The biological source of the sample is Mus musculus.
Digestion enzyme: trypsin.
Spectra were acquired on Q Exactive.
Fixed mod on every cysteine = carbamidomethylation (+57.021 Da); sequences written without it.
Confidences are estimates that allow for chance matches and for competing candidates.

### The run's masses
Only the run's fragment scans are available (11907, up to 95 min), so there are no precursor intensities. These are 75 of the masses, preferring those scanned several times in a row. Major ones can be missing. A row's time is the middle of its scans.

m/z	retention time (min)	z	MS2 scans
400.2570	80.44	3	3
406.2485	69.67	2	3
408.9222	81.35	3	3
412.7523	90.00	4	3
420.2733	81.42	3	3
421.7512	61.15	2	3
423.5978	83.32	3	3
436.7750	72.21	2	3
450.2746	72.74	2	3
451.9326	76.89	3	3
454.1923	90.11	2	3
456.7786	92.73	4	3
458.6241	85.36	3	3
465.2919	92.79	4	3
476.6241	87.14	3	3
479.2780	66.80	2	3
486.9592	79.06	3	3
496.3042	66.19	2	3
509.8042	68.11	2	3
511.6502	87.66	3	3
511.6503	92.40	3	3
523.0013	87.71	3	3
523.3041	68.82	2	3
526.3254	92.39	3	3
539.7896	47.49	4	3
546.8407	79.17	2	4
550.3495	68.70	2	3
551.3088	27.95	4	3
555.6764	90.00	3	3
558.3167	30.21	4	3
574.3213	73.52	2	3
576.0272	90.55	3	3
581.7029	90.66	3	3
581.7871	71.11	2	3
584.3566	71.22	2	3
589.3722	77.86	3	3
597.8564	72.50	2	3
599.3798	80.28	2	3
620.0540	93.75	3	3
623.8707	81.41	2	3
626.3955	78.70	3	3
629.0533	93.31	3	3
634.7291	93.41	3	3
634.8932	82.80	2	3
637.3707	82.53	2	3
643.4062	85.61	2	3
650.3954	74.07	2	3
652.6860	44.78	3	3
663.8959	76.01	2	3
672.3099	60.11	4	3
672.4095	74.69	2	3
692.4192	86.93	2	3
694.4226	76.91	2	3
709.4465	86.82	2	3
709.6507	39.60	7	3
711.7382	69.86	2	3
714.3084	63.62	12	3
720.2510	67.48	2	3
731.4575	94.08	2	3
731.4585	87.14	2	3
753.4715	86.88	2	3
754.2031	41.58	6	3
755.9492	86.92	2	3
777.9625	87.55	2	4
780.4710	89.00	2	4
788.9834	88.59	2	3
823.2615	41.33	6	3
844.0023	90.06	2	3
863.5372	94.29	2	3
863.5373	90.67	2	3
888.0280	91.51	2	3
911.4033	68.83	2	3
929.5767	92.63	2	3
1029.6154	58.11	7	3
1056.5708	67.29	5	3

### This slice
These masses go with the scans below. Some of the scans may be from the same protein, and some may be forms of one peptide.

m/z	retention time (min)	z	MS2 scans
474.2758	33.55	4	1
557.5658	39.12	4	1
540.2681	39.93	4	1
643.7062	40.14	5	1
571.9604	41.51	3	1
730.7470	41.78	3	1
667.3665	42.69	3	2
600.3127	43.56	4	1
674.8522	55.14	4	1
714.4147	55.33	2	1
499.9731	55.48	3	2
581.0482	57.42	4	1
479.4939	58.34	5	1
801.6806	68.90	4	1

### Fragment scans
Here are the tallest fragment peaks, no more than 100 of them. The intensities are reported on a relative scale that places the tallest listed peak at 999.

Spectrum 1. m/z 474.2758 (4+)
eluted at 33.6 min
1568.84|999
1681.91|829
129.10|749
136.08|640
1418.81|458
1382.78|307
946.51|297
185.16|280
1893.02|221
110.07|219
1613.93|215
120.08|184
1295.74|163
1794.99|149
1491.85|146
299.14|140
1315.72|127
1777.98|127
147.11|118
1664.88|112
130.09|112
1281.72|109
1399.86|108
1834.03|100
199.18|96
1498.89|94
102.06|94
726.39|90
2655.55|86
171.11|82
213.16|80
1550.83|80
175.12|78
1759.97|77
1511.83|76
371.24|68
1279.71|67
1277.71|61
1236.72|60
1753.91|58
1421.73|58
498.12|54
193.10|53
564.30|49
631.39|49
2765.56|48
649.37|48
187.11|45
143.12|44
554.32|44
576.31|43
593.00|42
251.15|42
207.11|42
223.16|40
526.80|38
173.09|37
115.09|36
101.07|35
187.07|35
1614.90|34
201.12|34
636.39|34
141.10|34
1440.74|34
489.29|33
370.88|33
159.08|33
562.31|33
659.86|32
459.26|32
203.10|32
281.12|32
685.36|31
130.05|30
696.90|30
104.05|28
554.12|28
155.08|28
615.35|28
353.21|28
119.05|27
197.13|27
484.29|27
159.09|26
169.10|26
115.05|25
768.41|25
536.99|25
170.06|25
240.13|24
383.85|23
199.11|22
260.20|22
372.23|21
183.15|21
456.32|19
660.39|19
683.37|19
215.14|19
Peptide: VLLGETGKEKLPRYYK, probability 99%
Source protein: Small ribosomal subunit protein uS17 (Rps11, P62281)
Peak assignments:
m/z 1568.84: y13
m/z 1681.91: y14
m/z 129.10: y1-H2O
m/z 136.08: imm Y
m/z 1382.78: y11
m/z 185.16: a2
m/z 1794.99: y15
m/z 1777.98: y15-NH3
m/z 147.11: y1
m/z 1664.88: y14-NH3
m/z 130.09: y1-NH3
m/z 1281.72: y10
m/z 102.06: imm E
m/z 726.39: y5
m/z 171.11: int. LG
m/z 213.16: b2
m/z 1550.83: y13-H2O
m/z 1511.83: y12
m/z 143.12: int. LG-CO
m/z 187.07: int. GE
m/z 159.08: int. TG
m/z 484.29: y7++
m/z 683.37: y11-NH3++

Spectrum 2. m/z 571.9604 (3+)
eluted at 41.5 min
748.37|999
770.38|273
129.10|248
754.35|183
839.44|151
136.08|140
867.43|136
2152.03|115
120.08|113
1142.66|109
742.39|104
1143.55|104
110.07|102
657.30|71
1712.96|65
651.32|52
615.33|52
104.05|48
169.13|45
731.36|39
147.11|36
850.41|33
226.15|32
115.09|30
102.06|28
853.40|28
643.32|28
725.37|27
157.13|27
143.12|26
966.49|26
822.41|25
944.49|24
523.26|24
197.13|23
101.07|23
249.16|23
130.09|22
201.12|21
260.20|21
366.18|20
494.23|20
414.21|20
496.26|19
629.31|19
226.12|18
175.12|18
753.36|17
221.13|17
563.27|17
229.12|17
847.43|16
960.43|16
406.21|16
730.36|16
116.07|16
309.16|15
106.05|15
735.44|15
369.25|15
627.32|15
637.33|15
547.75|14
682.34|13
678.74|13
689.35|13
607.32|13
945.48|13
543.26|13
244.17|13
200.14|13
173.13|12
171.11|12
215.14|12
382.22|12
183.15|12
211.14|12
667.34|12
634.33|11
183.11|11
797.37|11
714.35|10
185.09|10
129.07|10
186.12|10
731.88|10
Peptide: YLHENLPVPQRNFS, probability 99%
Source protein: Delta-1-pyrroline-5-carboxylate synthase (Aldh18a1, Q9Z110)
Peak assignments:
m/z 748.37: y6
m/z 770.38: b6
m/z 839.44: a7
m/z 136.08: imm Y
m/z 867.43: b7
m/z 120.08: imm F
m/z 742.39: a6
m/z 110.07: imm H
m/z 657.30: b5
m/z 651.32: y5
m/z 169.13: int. PV-CO
m/z 731.36: y6-NH3
m/z 850.41: b7-NH3
m/z 102.06: imm E
m/z 966.49: b8
m/z 944.49: y8
m/z 523.26: y4
m/z 197.13: int. PV
m/z 101.07: imm Q
m/z 249.16: a2
m/z 366.18: y6-NH3++
m/z 494.23: int. LHEN
m/z 414.21: b3
m/z 496.26: int. PQRN
m/z 226.12: int. PQ
m/z 753.36: b6-NH3
m/z 847.43: y7
m/z 730.36: y6-H2O
m/z 106.05: y1
m/z 543.26: b4
m/z 382.22: int. PQR
m/z 183.15: int. LP-CO
m/z 211.14: int. LP

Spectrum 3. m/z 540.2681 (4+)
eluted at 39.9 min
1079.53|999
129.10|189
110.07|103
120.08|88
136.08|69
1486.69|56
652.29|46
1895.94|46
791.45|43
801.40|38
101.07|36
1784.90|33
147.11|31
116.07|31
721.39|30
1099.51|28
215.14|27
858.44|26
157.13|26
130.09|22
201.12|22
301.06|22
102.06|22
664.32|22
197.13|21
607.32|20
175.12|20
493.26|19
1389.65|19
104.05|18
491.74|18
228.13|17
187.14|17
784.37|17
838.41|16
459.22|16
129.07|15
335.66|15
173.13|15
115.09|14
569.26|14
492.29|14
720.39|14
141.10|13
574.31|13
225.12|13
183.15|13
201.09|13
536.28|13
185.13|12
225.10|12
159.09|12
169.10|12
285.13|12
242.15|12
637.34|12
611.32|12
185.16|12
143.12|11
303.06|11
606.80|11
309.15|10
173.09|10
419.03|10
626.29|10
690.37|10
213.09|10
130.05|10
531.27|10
Peptide: NVVSQFVSSMSASADVLAMSK, probability 60%; else something unlisted, probability 40%
Source protein: Cytochrome b-c1 complex subunit Rieske, mitochondrial (Uqcrfs1, Q9CR68), if the peptide is right
Peak assignments:
m/z 1079.53: b10
m/z 129.10: y1-H2O
m/z 120.08: imm F
m/z 147.11: y1
m/z 157.13: int. LA-CO
m/z 130.09: y1-NH3
m/z 104.05: imm M
m/z 185.13: int. LA
m/z 531.27: y11-H2O++

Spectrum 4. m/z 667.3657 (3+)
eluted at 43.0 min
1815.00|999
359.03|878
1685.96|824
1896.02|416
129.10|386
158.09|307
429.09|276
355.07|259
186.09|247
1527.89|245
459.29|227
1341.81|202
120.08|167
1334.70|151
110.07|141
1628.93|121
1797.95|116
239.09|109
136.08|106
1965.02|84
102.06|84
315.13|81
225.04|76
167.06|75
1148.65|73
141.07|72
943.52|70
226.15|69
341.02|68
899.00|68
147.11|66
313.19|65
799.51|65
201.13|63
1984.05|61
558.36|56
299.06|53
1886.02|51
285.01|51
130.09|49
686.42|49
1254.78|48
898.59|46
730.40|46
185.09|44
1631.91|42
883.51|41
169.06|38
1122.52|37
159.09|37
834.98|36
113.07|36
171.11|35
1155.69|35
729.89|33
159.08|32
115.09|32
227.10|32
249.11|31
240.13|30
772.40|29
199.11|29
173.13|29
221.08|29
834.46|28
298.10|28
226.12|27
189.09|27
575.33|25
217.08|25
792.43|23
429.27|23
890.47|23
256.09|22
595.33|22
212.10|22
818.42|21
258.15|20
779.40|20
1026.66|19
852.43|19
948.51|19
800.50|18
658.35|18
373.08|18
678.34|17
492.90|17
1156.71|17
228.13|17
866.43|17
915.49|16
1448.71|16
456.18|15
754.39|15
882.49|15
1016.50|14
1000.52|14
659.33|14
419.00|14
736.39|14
Peptide: NAEGTWSVEKVIQVPSKK, probability 99%
Source protein: Methanethiol oxidase (Selenbp1, P17563)
Peak assignments:
m/z 1815.00: y16
m/z 1685.96: y15
m/z 129.10: y1-H2O
m/z 158.09: a2
m/z 186.09: b2
m/z 1527.89: y13
m/z 459.29: y4
m/z 1341.81: y12
m/z 1628.93: y14
m/z 102.06: imm E
m/z 315.13: b3
m/z 141.07: int. GT-H2O
m/z 943.52: y17++
m/z 899.00: y16-H2O++
m/z 147.11: y1
m/z 313.19: int. PSK
m/z 799.51: y7
m/z 558.36: y5
m/z 1886.02: y17
m/z 130.09: y1-NH3
m/z 686.42: y6
m/z 1254.78: y11
m/z 185.09: int. PS
m/z 169.06: b2-NH3
m/z 159.09: imm W
m/z 834.98: y15-NH3++
m/z 159.08: int. GT
m/z 240.13: int. EK-H2O
m/z 298.10: b3-NH3
m/z 258.15: int. EK
m/z 1026.66: y9
m/z 228.13: int. QV

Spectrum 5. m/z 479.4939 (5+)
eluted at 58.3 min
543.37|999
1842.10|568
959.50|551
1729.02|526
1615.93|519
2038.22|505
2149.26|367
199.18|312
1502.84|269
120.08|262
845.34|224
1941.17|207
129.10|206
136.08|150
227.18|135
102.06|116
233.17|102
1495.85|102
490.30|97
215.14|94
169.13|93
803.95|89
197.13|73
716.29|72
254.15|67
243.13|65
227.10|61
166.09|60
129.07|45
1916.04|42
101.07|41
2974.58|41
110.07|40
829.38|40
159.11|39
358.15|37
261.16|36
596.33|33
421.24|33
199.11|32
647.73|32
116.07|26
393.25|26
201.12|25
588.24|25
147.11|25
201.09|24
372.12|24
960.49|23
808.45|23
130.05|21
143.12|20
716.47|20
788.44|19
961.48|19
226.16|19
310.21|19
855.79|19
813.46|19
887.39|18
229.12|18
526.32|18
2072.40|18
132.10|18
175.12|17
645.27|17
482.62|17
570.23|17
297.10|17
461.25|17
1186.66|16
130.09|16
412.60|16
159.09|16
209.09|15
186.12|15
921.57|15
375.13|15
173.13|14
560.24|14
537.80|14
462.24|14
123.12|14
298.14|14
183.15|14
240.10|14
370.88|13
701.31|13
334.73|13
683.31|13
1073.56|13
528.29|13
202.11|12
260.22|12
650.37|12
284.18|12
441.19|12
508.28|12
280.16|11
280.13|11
Peptide: LLEPVLLLGKERFAGVDIRVR, probability 99%
Source protein: Small ribosomal subunit protein uS9 (Rps16, P14131)
Peak assignments:
m/z 543.37: y4
m/z 1842.10: y16
m/z 1729.02: y15
m/z 1615.93: y14
m/z 2038.22: y18
m/z 2149.26: y19-H2O
m/z 199.18: a2
m/z 1502.84: y13
m/z 120.08: imm F
m/z 1941.17: y17
m/z 227.18: b2
m/z 102.06: imm E
m/z 215.14: int. LE-CO
m/z 169.13: int. PV-CO
m/z 197.13: int. PV
m/z 243.13: int. LE
m/z 227.10: int. EP
m/z 129.07: int. AG
m/z 101.07: int. AG-CO
m/z 199.11: int. EP-CO
m/z 647.73: y17+++
m/z 201.12: int. DI-CO
m/z 310.21: int. PVL
m/z 229.12: int. DI
m/z 175.12: y1
m/z 482.62: y12+++
m/z 209.09: int. EP-H2O
m/z 186.12: int. GK
m/z 650.37: y11-H2O++
m/z 508.28: y9-NH3++

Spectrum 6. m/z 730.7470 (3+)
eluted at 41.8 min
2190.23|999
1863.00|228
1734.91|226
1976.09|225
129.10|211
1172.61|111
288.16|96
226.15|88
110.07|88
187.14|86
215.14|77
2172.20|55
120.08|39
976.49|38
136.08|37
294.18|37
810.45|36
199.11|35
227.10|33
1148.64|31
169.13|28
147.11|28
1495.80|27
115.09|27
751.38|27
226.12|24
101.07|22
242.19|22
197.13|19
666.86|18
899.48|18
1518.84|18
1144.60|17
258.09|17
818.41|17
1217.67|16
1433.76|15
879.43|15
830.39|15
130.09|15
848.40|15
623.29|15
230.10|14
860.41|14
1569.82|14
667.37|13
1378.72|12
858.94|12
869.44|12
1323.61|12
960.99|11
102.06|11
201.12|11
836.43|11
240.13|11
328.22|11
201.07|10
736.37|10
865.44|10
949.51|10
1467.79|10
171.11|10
Peptide: TLLKDTTVTGLGRGQQQVFK, probability 90%
Source protein: Trifunctional enzyme subunit alpha, mitochondrial (Hadha, Q8BMS1)
Peak assignments:
m/z 2190.23: parent
m/z 1863.00: y17
m/z 1734.91: y16
m/z 1976.09: y18
m/z 129.10: y1-H2O
m/z 187.14: a2
m/z 215.14: b2
m/z 120.08: imm F
m/z 294.18: y2
m/z 810.45: y15++
m/z 147.11: y1
m/z 101.07: imm Q
m/z 197.13: y3++
m/z 1518.84: y14
m/z 1217.67: y11
m/z 130.09: y1-NH3
m/z 328.22: b3

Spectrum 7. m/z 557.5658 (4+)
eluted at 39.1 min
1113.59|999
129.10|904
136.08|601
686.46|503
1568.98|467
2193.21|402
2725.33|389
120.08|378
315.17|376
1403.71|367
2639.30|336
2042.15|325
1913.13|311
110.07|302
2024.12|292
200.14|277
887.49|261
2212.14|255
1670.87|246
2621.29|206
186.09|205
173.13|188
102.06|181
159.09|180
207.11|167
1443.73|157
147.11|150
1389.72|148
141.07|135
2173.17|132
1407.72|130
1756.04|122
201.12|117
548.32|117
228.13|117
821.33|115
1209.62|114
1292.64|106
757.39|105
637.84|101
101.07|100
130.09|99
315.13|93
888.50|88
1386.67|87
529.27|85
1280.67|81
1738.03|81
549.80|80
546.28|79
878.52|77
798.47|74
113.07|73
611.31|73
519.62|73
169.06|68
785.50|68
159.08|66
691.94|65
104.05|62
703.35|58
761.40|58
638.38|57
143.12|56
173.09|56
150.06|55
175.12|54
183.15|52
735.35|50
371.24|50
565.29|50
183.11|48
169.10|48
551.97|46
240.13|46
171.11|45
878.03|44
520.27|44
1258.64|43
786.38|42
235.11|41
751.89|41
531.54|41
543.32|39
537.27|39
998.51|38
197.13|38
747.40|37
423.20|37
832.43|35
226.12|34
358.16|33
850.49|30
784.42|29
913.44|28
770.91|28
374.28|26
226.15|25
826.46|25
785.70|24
Relative to scan 4, this peptide measures about 227.16 Da heavier. Shared peaks include scan 4's b2, b3 and y1. Shifted by that mass: that scan's y4 to 686.46 (y6 here), y12 to 1568.98 (y14 here), y15 to 1913.13 (y17 here), y16 to 2042.15 (y18 here).
Peptide: NAEGTWSVEKVIQVPSKKVK, probability 90%
Source protein: Methanethiol oxidase (Selenbp1, P17563)
Peak assignments:
m/z 129.10: y1-H2O
m/z 686.46: y6
m/z 1568.98: y14
m/z 2042.15: y18
m/z 1913.13: y17
m/z 186.09: b2
m/z 102.06: imm E
m/z 159.09: imm W
m/z 147.11: y1
m/z 101.07: imm Q
m/z 130.09: y1-NH3
m/z 315.13: b3
m/z 1738.03: y15-NH3
m/z 169.06: b2-NH3
m/z 691.94: y12++
m/z 638.38: y17+++
m/z 878.03: y15++
m/z 374.28: y3

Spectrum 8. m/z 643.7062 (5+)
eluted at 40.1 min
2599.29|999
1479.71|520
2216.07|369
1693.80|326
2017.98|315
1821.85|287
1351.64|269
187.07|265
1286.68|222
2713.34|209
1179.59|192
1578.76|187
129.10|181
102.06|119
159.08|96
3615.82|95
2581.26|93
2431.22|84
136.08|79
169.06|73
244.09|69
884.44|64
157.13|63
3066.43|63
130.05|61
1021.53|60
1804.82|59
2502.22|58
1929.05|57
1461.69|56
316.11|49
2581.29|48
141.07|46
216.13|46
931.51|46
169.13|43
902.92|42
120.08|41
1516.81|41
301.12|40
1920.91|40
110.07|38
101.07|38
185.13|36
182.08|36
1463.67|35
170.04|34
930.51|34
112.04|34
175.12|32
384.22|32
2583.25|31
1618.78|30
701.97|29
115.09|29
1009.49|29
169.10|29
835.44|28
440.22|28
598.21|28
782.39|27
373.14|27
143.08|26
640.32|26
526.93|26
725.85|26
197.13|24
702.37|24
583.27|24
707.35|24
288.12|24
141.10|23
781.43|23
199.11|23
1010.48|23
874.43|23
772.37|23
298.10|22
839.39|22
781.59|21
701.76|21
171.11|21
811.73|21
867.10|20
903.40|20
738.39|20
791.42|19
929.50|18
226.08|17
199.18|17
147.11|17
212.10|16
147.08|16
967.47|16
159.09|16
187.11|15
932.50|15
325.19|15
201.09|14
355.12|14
Peptide: [Acetyl]-SGEGENPASKPTPVQDVQGDGRWMSLHHR, probability 99%
Source protein: Platelet-activating factor acetylhydrolase IB subunit alpha1 (Pafah1b3, Q61205)
Peak assignments:
m/z 2599.29: y23
m/z 1479.71: y12
m/z 2216.07: y19
m/z 1693.80: y14
m/z 2017.98: y17
m/z 1821.85: y15
m/z 1351.64: y11
m/z 187.07: b2
m/z 2713.34: y24
m/z 1179.59: y9
m/z 1578.76: y13
m/z 102.06: a1
m/z 159.08: a2
m/z 2431.22: y21
m/z 169.06: b2-H2O
m/z 244.09: int. EN
m/z 130.05: b1
m/z 1804.82: y15-NH3
m/z 2502.22: y22
m/z 1461.69: y12-H2O
m/z 316.11: b3
m/z 2581.29: y23-H2O
m/z 216.13: int. SK
m/z 169.13: int. PV-CO
m/z 902.92: y15-NH3++
m/z 301.12: int. GEN
m/z 1920.91: b19
m/z 110.07: imm H
m/z 101.07: imm Q
m/z 175.12: y1
m/z 384.22: int. PASK
m/z 1009.49: y17++
m/z 169.10: int. PA
m/z 440.22: int. PVQD
m/z 598.21: b6-H2O
m/z 373.14: b4
m/z 526.93: y13+++
m/z 197.13: int. PV
m/z 288.12: a3
m/z 141.10: int. PA-CO
m/z 199.11: int. PT
m/z 298.10: b3-H2O
m/z 171.11: int. PT-CO
m/z 867.10: y23+++
m/z 226.08: int. EN-H2O
m/z 212.10: int. NP
m/z 159.09: imm W
m/z 325.19: int. PVQ
m/z 355.12: b4-H2O

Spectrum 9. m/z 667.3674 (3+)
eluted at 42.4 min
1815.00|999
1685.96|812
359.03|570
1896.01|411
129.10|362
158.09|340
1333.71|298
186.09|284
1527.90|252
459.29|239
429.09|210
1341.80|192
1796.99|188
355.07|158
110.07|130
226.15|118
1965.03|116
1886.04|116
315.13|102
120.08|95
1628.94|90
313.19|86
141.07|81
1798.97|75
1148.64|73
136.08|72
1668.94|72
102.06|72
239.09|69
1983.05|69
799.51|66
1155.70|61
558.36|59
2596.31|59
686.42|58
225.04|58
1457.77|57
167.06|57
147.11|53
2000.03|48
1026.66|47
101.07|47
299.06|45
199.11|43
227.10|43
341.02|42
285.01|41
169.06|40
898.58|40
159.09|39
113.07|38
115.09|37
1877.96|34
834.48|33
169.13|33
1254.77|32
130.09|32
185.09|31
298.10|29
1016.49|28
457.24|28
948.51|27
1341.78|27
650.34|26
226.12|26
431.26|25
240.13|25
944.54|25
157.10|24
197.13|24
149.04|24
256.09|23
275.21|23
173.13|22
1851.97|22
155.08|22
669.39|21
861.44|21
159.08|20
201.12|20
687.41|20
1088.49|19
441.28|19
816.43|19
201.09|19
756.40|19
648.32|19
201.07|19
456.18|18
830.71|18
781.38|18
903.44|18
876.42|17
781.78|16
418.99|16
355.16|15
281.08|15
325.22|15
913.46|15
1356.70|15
The same precursor as scan 4. The peaks in common include that scan's y9, y11, y12, y13, y14, y15, y16 and y17.
Peptide: NAEGTWSVEKVIQVPSKK, probability 99%
Source protein: Methanethiol oxidase (Selenbp1, P17563)
Peak assignments:
m/z 1815.00: y16
m/z 1685.96: y15
m/z 129.10: y1-H2O
m/z 158.09: a2
m/z 186.09: b2
m/z 1527.90: y13
m/z 459.29: y4
m/z 1341.80: y12
m/z 1796.99: y16-H2O
m/z 1886.04: y17
m/z 315.13: b3
m/z 1628.94: y14
m/z 313.19: int. PSK
m/z 141.07: int. GT-H2O
m/z 1668.94: y15-NH3
m/z 102.06: imm E
m/z 799.51: y7
m/z 1155.70: y10
m/z 558.36: y5
m/z 686.42: y6
m/z 147.11: y1
m/z 1026.66: y9
m/z 101.07: imm Q
m/z 169.06: b2-NH3
m/z 898.58: y8
m/z 159.09: imm W
m/z 834.48: y15-H2O++
m/z 169.13: int. VP-CO
m/z 1254.77: y11
m/z 130.09: y1-NH3
m/z 185.09: int. PS
m/z 298.10: b3-NH3
m/z 157.10: int. PS-CO
m/z 197.13: int. VP
m/z 275.21: y2
m/z 669.39: y6-NH3
m/z 159.08: int. GT
m/z 441.28: y4-H2O
m/z 201.09: int. AE

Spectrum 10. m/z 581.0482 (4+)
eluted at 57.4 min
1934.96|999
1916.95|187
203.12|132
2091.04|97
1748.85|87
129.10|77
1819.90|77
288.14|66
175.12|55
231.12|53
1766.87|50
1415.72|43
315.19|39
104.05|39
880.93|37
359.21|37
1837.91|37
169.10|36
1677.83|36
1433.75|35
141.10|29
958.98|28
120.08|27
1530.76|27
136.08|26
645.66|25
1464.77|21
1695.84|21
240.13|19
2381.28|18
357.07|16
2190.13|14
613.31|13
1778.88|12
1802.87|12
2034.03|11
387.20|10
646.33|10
Peptide: MVGVPAAFDMMLTGRNIRADR, probability 90%
Source protein: Trifunctional enzyme subunit alpha, mitochondrial (Hadha, Q8BMS1)
Peak assignments:
m/z 1934.96: y17
m/z 1916.95: y17-H2O
m/z 203.12: a2
m/z 2091.04: y19
m/z 1748.85: y15-H2O
m/z 1819.90: y16-H2O
m/z 288.14: b3
m/z 175.12: y1
m/z 231.12: b2
m/z 1766.87: y15
m/z 1415.72: y12-H2O
m/z 104.05: imm M
m/z 359.21: a4
m/z 1837.91: y16
m/z 169.10: int. PA
m/z 1677.83: y14-H2O
m/z 1433.75: y12
m/z 141.10: int. PA-CO
m/z 958.98: y17-H2O++
m/z 120.08: imm F
m/z 1530.76: y13-H2O
m/z 645.66: y17+++
m/z 1695.84: y14
m/z 240.13: int. PAA
m/z 2190.13: y20
m/z 613.31: y16+++
m/z 2034.03: y18
m/z 387.20: b4

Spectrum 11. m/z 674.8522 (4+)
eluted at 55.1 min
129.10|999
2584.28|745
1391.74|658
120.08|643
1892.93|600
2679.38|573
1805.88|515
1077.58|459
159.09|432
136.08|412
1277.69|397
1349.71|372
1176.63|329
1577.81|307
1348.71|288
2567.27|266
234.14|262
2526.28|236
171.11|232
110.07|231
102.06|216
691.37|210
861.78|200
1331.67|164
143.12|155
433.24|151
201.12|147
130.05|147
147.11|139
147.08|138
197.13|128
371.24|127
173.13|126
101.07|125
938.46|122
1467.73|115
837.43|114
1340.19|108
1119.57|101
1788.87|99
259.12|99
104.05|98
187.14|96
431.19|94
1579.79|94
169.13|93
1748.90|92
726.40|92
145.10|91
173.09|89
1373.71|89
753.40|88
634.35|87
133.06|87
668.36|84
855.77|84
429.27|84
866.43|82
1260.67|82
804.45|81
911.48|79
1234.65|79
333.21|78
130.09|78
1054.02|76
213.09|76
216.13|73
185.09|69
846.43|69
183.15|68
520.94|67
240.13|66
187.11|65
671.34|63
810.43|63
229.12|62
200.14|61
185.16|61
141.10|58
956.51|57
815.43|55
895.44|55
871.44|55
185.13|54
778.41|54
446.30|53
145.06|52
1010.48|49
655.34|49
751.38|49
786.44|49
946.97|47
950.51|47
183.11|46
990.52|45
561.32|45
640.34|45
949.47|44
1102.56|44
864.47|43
Peptide: IGSGKFTLSGGNWNTVSETAKDLVSK, probability 99%
Source protein: Ribosomal protein S6 kinase alpha-1 (Rps6ka1, P18653)
Peak assignments:
m/z 129.10: y1-H2O
m/z 1391.74: y13
m/z 120.08: imm F
m/z 1892.93: y18
m/z 1805.88: y17
m/z 1077.58: y10
m/z 159.09: imm W
m/z 1277.69: y12
m/z 1176.63: y11
m/z 1577.81: y14
m/z 234.14: y2
m/z 2526.28: y24
m/z 171.11: b2
m/z 102.06: imm E
m/z 691.37: b7
m/z 861.78: y25+++
m/z 143.12: a2
m/z 201.12: int. LS
m/z 147.11: y1
m/z 173.13: int. LS-CO
m/z 938.46: y18-NH3++
m/z 837.43: y15-H2O++
m/z 1119.57: b12
m/z 1788.87: y17-NH3
m/z 1748.90: y16
m/z 145.10: int. TA-CO
m/z 173.09: int. TA
m/z 1373.71: y13-H2O
m/z 429.27: y4-NH3
m/z 866.43: y16-NH3++
m/z 1260.67: y12-NH3
m/z 804.45: b8
m/z 333.21: y3
m/z 130.09: y1-NH3
m/z 1054.02: y20++
m/z 216.13: y2-H2O
m/z 846.43: y15++
m/z 240.13: b3-H2O
m/z 187.11: int. VS
m/z 229.12: int. DL
m/z 200.14: int. AK
m/z 446.30: y4
m/z 145.06: int. GS
m/z 946.97: y18++
m/z 183.11: int. LS-H2O
m/z 561.32: y5
m/z 1102.56: b12-NH3

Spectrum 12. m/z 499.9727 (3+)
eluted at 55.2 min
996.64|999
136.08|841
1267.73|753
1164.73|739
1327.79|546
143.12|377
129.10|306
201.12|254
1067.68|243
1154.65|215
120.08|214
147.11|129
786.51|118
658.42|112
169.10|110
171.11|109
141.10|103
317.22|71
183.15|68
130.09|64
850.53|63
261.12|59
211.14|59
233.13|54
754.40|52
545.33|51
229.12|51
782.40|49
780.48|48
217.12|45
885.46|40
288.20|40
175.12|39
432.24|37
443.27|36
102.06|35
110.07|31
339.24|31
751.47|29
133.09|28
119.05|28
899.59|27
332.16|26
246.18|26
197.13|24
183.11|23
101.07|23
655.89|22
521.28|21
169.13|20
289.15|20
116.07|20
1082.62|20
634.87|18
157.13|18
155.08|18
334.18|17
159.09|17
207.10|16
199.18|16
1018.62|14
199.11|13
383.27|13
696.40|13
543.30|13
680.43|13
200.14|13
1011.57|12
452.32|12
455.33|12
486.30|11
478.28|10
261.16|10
Peptide: GLYPAPLKIIDAVK, probability 99%
Source protein: Trifunctional enzyme subunit alpha, mitochondrial (Hadha, Q8BMS1)
Peak assignments:
m/z 996.64: y9
m/z 136.08: imm Y
m/z 1164.73: y11
m/z 1327.79: y12
m/z 143.12: a2
m/z 129.10: y1-H2O
m/z 201.12: int. ID-CO
m/z 1067.68: y10
m/z 147.11: y1
m/z 786.51: y7
m/z 658.42: y6
m/z 169.10: int. PA
m/z 171.11: b2
m/z 141.10: int. PA-CO
m/z 317.22: y3
m/z 183.15: int. PL-CO
m/z 130.09: y1-NH3
m/z 261.12: int. YP
m/z 211.14: int. PL
m/z 233.13: int. YP-CO
m/z 545.33: y5
m/z 229.12: int. ID
m/z 432.24: y4
m/z 443.27: y12+++
m/z 339.24: int. PLK
m/z 899.59: y8
m/z 332.16: int. YPA
m/z 246.18: y2
m/z 655.89: y12-NH3++
m/z 334.18: b3
m/z 452.32: int. PLKI

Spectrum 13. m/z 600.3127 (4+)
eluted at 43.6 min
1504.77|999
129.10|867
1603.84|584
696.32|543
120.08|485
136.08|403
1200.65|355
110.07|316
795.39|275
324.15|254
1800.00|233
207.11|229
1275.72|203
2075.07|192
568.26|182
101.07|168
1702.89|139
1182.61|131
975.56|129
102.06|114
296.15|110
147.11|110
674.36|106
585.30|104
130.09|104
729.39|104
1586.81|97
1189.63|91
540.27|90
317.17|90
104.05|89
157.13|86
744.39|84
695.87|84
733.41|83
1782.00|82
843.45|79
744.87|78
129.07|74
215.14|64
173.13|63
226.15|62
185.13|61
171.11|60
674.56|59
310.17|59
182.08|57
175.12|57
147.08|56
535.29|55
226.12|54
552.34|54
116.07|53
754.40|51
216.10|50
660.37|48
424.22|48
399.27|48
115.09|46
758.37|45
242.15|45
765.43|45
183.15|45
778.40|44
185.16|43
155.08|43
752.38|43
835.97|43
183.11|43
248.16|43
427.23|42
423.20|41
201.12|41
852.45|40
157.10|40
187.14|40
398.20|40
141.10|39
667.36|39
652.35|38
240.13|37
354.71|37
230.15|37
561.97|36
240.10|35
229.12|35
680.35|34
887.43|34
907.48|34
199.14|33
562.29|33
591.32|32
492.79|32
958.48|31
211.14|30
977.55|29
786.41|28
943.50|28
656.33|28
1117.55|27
Peptide: HWPFQVVNDGDKPKVQVNYK, probability 99%
Source protein: Heat shock 70 kDa protein 1A (Hspa1a, Q61696) (or a close relative)
Peak assignments:
m/z 1504.77: y13
m/z 129.10: y1-H2O
m/z 1603.84: y14
m/z 696.32: b5
m/z 120.08: imm F
m/z 136.08: imm Y
m/z 110.07: imm H
m/z 795.39: b6
m/z 324.15: b2
m/z 1275.72: y11
m/z 2075.07: y18
m/z 568.26: b4
m/z 101.07: imm Q
m/z 1702.89: y15
m/z 975.56: y8
m/z 296.15: a2
m/z 147.11: y1
m/z 130.09: y1-NH3
m/z 1586.81: y14-NH3
m/z 540.27: a4
m/z 695.87: y12++
m/z 843.45: y15-NH3++
m/z 226.15: int. KP
m/z 310.17: y2
m/z 147.08: y2-NH3++
m/z 535.29: y14+++
m/z 552.34: y9++
m/z 754.40: y19+++
m/z 424.22: y3
m/z 398.20: b6++
m/z 907.48: y16-NH3++
m/z 199.14: int. VV
m/z 1117.55: b19-H2O++

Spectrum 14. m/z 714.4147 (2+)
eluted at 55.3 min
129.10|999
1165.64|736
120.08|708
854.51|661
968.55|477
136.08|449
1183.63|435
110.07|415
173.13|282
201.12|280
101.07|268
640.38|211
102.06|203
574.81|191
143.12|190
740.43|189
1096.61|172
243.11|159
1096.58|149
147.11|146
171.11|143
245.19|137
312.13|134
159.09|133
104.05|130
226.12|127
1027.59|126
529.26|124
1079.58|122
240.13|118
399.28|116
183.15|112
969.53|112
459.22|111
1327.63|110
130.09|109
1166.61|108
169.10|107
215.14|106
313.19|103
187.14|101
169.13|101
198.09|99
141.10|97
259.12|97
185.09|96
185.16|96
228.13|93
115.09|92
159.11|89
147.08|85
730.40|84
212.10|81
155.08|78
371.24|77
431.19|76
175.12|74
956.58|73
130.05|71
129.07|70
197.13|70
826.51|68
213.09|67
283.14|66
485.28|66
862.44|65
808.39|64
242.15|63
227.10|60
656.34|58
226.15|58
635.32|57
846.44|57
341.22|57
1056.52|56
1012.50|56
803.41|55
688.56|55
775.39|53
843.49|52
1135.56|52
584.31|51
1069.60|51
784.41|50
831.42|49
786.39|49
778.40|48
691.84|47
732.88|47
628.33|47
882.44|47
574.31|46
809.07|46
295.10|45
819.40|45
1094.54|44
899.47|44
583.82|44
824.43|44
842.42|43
Peptide: no peptide assigned

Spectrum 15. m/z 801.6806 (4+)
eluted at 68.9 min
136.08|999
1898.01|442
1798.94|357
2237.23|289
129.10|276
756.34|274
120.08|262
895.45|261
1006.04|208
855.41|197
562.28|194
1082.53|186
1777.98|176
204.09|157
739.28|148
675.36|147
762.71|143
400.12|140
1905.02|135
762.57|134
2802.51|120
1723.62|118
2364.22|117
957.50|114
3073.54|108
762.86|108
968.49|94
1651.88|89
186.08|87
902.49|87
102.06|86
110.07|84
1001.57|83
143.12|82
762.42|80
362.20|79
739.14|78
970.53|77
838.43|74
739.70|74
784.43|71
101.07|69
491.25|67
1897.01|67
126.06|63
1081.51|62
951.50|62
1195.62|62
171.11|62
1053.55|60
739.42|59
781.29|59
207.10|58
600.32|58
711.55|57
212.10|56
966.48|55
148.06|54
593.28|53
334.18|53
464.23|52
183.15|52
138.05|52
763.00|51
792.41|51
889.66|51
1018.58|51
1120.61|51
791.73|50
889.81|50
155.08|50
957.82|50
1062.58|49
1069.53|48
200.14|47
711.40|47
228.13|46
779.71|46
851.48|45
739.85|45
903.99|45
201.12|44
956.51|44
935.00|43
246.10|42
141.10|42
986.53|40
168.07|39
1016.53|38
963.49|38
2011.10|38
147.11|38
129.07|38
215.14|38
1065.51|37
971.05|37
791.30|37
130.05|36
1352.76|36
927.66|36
Peptide: GLYPAPLKIIDAVKAGLEQGSDAGYLAESQK picked at isotope +1, probability 85%; else something unlisted, probability 15%
Source protein: Trifunctional enzyme subunit alpha, mitochondrial (Hadha, Q8BMS1)
Peak assignments:
m/z 136.08: imm Y
m/z 2237.23: b22
m/z 129.10: y1-H2O
m/z 895.45: y8
m/z 562.28: y5
m/z 675.36: y6
m/z 102.06: imm E
m/z 143.12: a2
m/z 362.20: y3
m/z 838.43: y7
m/z 101.07: imm Q
m/z 491.25: y4
m/z 1081.51: y10
m/z 171.11: b2
m/z 966.48: y9
m/z 334.18: b3
m/z 147.11: y1

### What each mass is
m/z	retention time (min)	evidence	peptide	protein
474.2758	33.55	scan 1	VLLGETGKEKLPRYYK	Rps11
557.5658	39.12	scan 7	NAEGTWSVEKVIQVPSKKVK	Selenbp1
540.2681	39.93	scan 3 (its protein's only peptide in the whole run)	NVVSQFVSSMSASADVLAMSK (uncertain)	Uqcrfs1, if the peptide is right (rests on one peptide)
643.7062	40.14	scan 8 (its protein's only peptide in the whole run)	[Acetyl]-SGEGENPASKPTPVQDVQGDGRWMSLHHR	Pafah1b3 (rests on one peptide)
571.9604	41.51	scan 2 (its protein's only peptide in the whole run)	YLHENLPVPQRNFS	Aldh18a1 (rests on one peptide)
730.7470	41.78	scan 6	TLLKDTTVTGLGRGQQQVFK	Hadha
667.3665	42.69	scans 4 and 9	NAEGTWSVEKVIQVPSKK	Selenbp1
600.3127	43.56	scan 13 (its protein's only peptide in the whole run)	HWPFQVVNDGDKPKVQVNYK	Hspa1a (or a close relative) (rests on one peptide)
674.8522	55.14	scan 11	IGSGKFTLSGGNWNTVSETAKDLVSK	Rps6ka1
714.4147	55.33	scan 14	not assigned	-
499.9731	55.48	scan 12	GLYPAPLKIIDAVK	Hadha
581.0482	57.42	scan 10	MVGVPAAFDMMLTGRNIRADR	Hadha
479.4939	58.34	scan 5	LLEPVLLLGKERFAGVDIRVR	Rps16
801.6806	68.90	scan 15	GLYPAPLKIIDAVKAGLEQGSDAGYLAESQK picked at isotope +1	Hadha

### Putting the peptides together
- Scans 4, 7 and 9: 2 peptides of Methanethiol oxidase (Selenbp1, P17563). These scans cover residues 280-299 of its 472 residues.
- Scans 6, 10, 12 and 15: 4 peptides of Trifunctional enzyme subunit alpha, mitochondrial (Hadha, Q8BMS1). These scans cover residues 191-211, 296-326 and 387-406 of its 763 residues.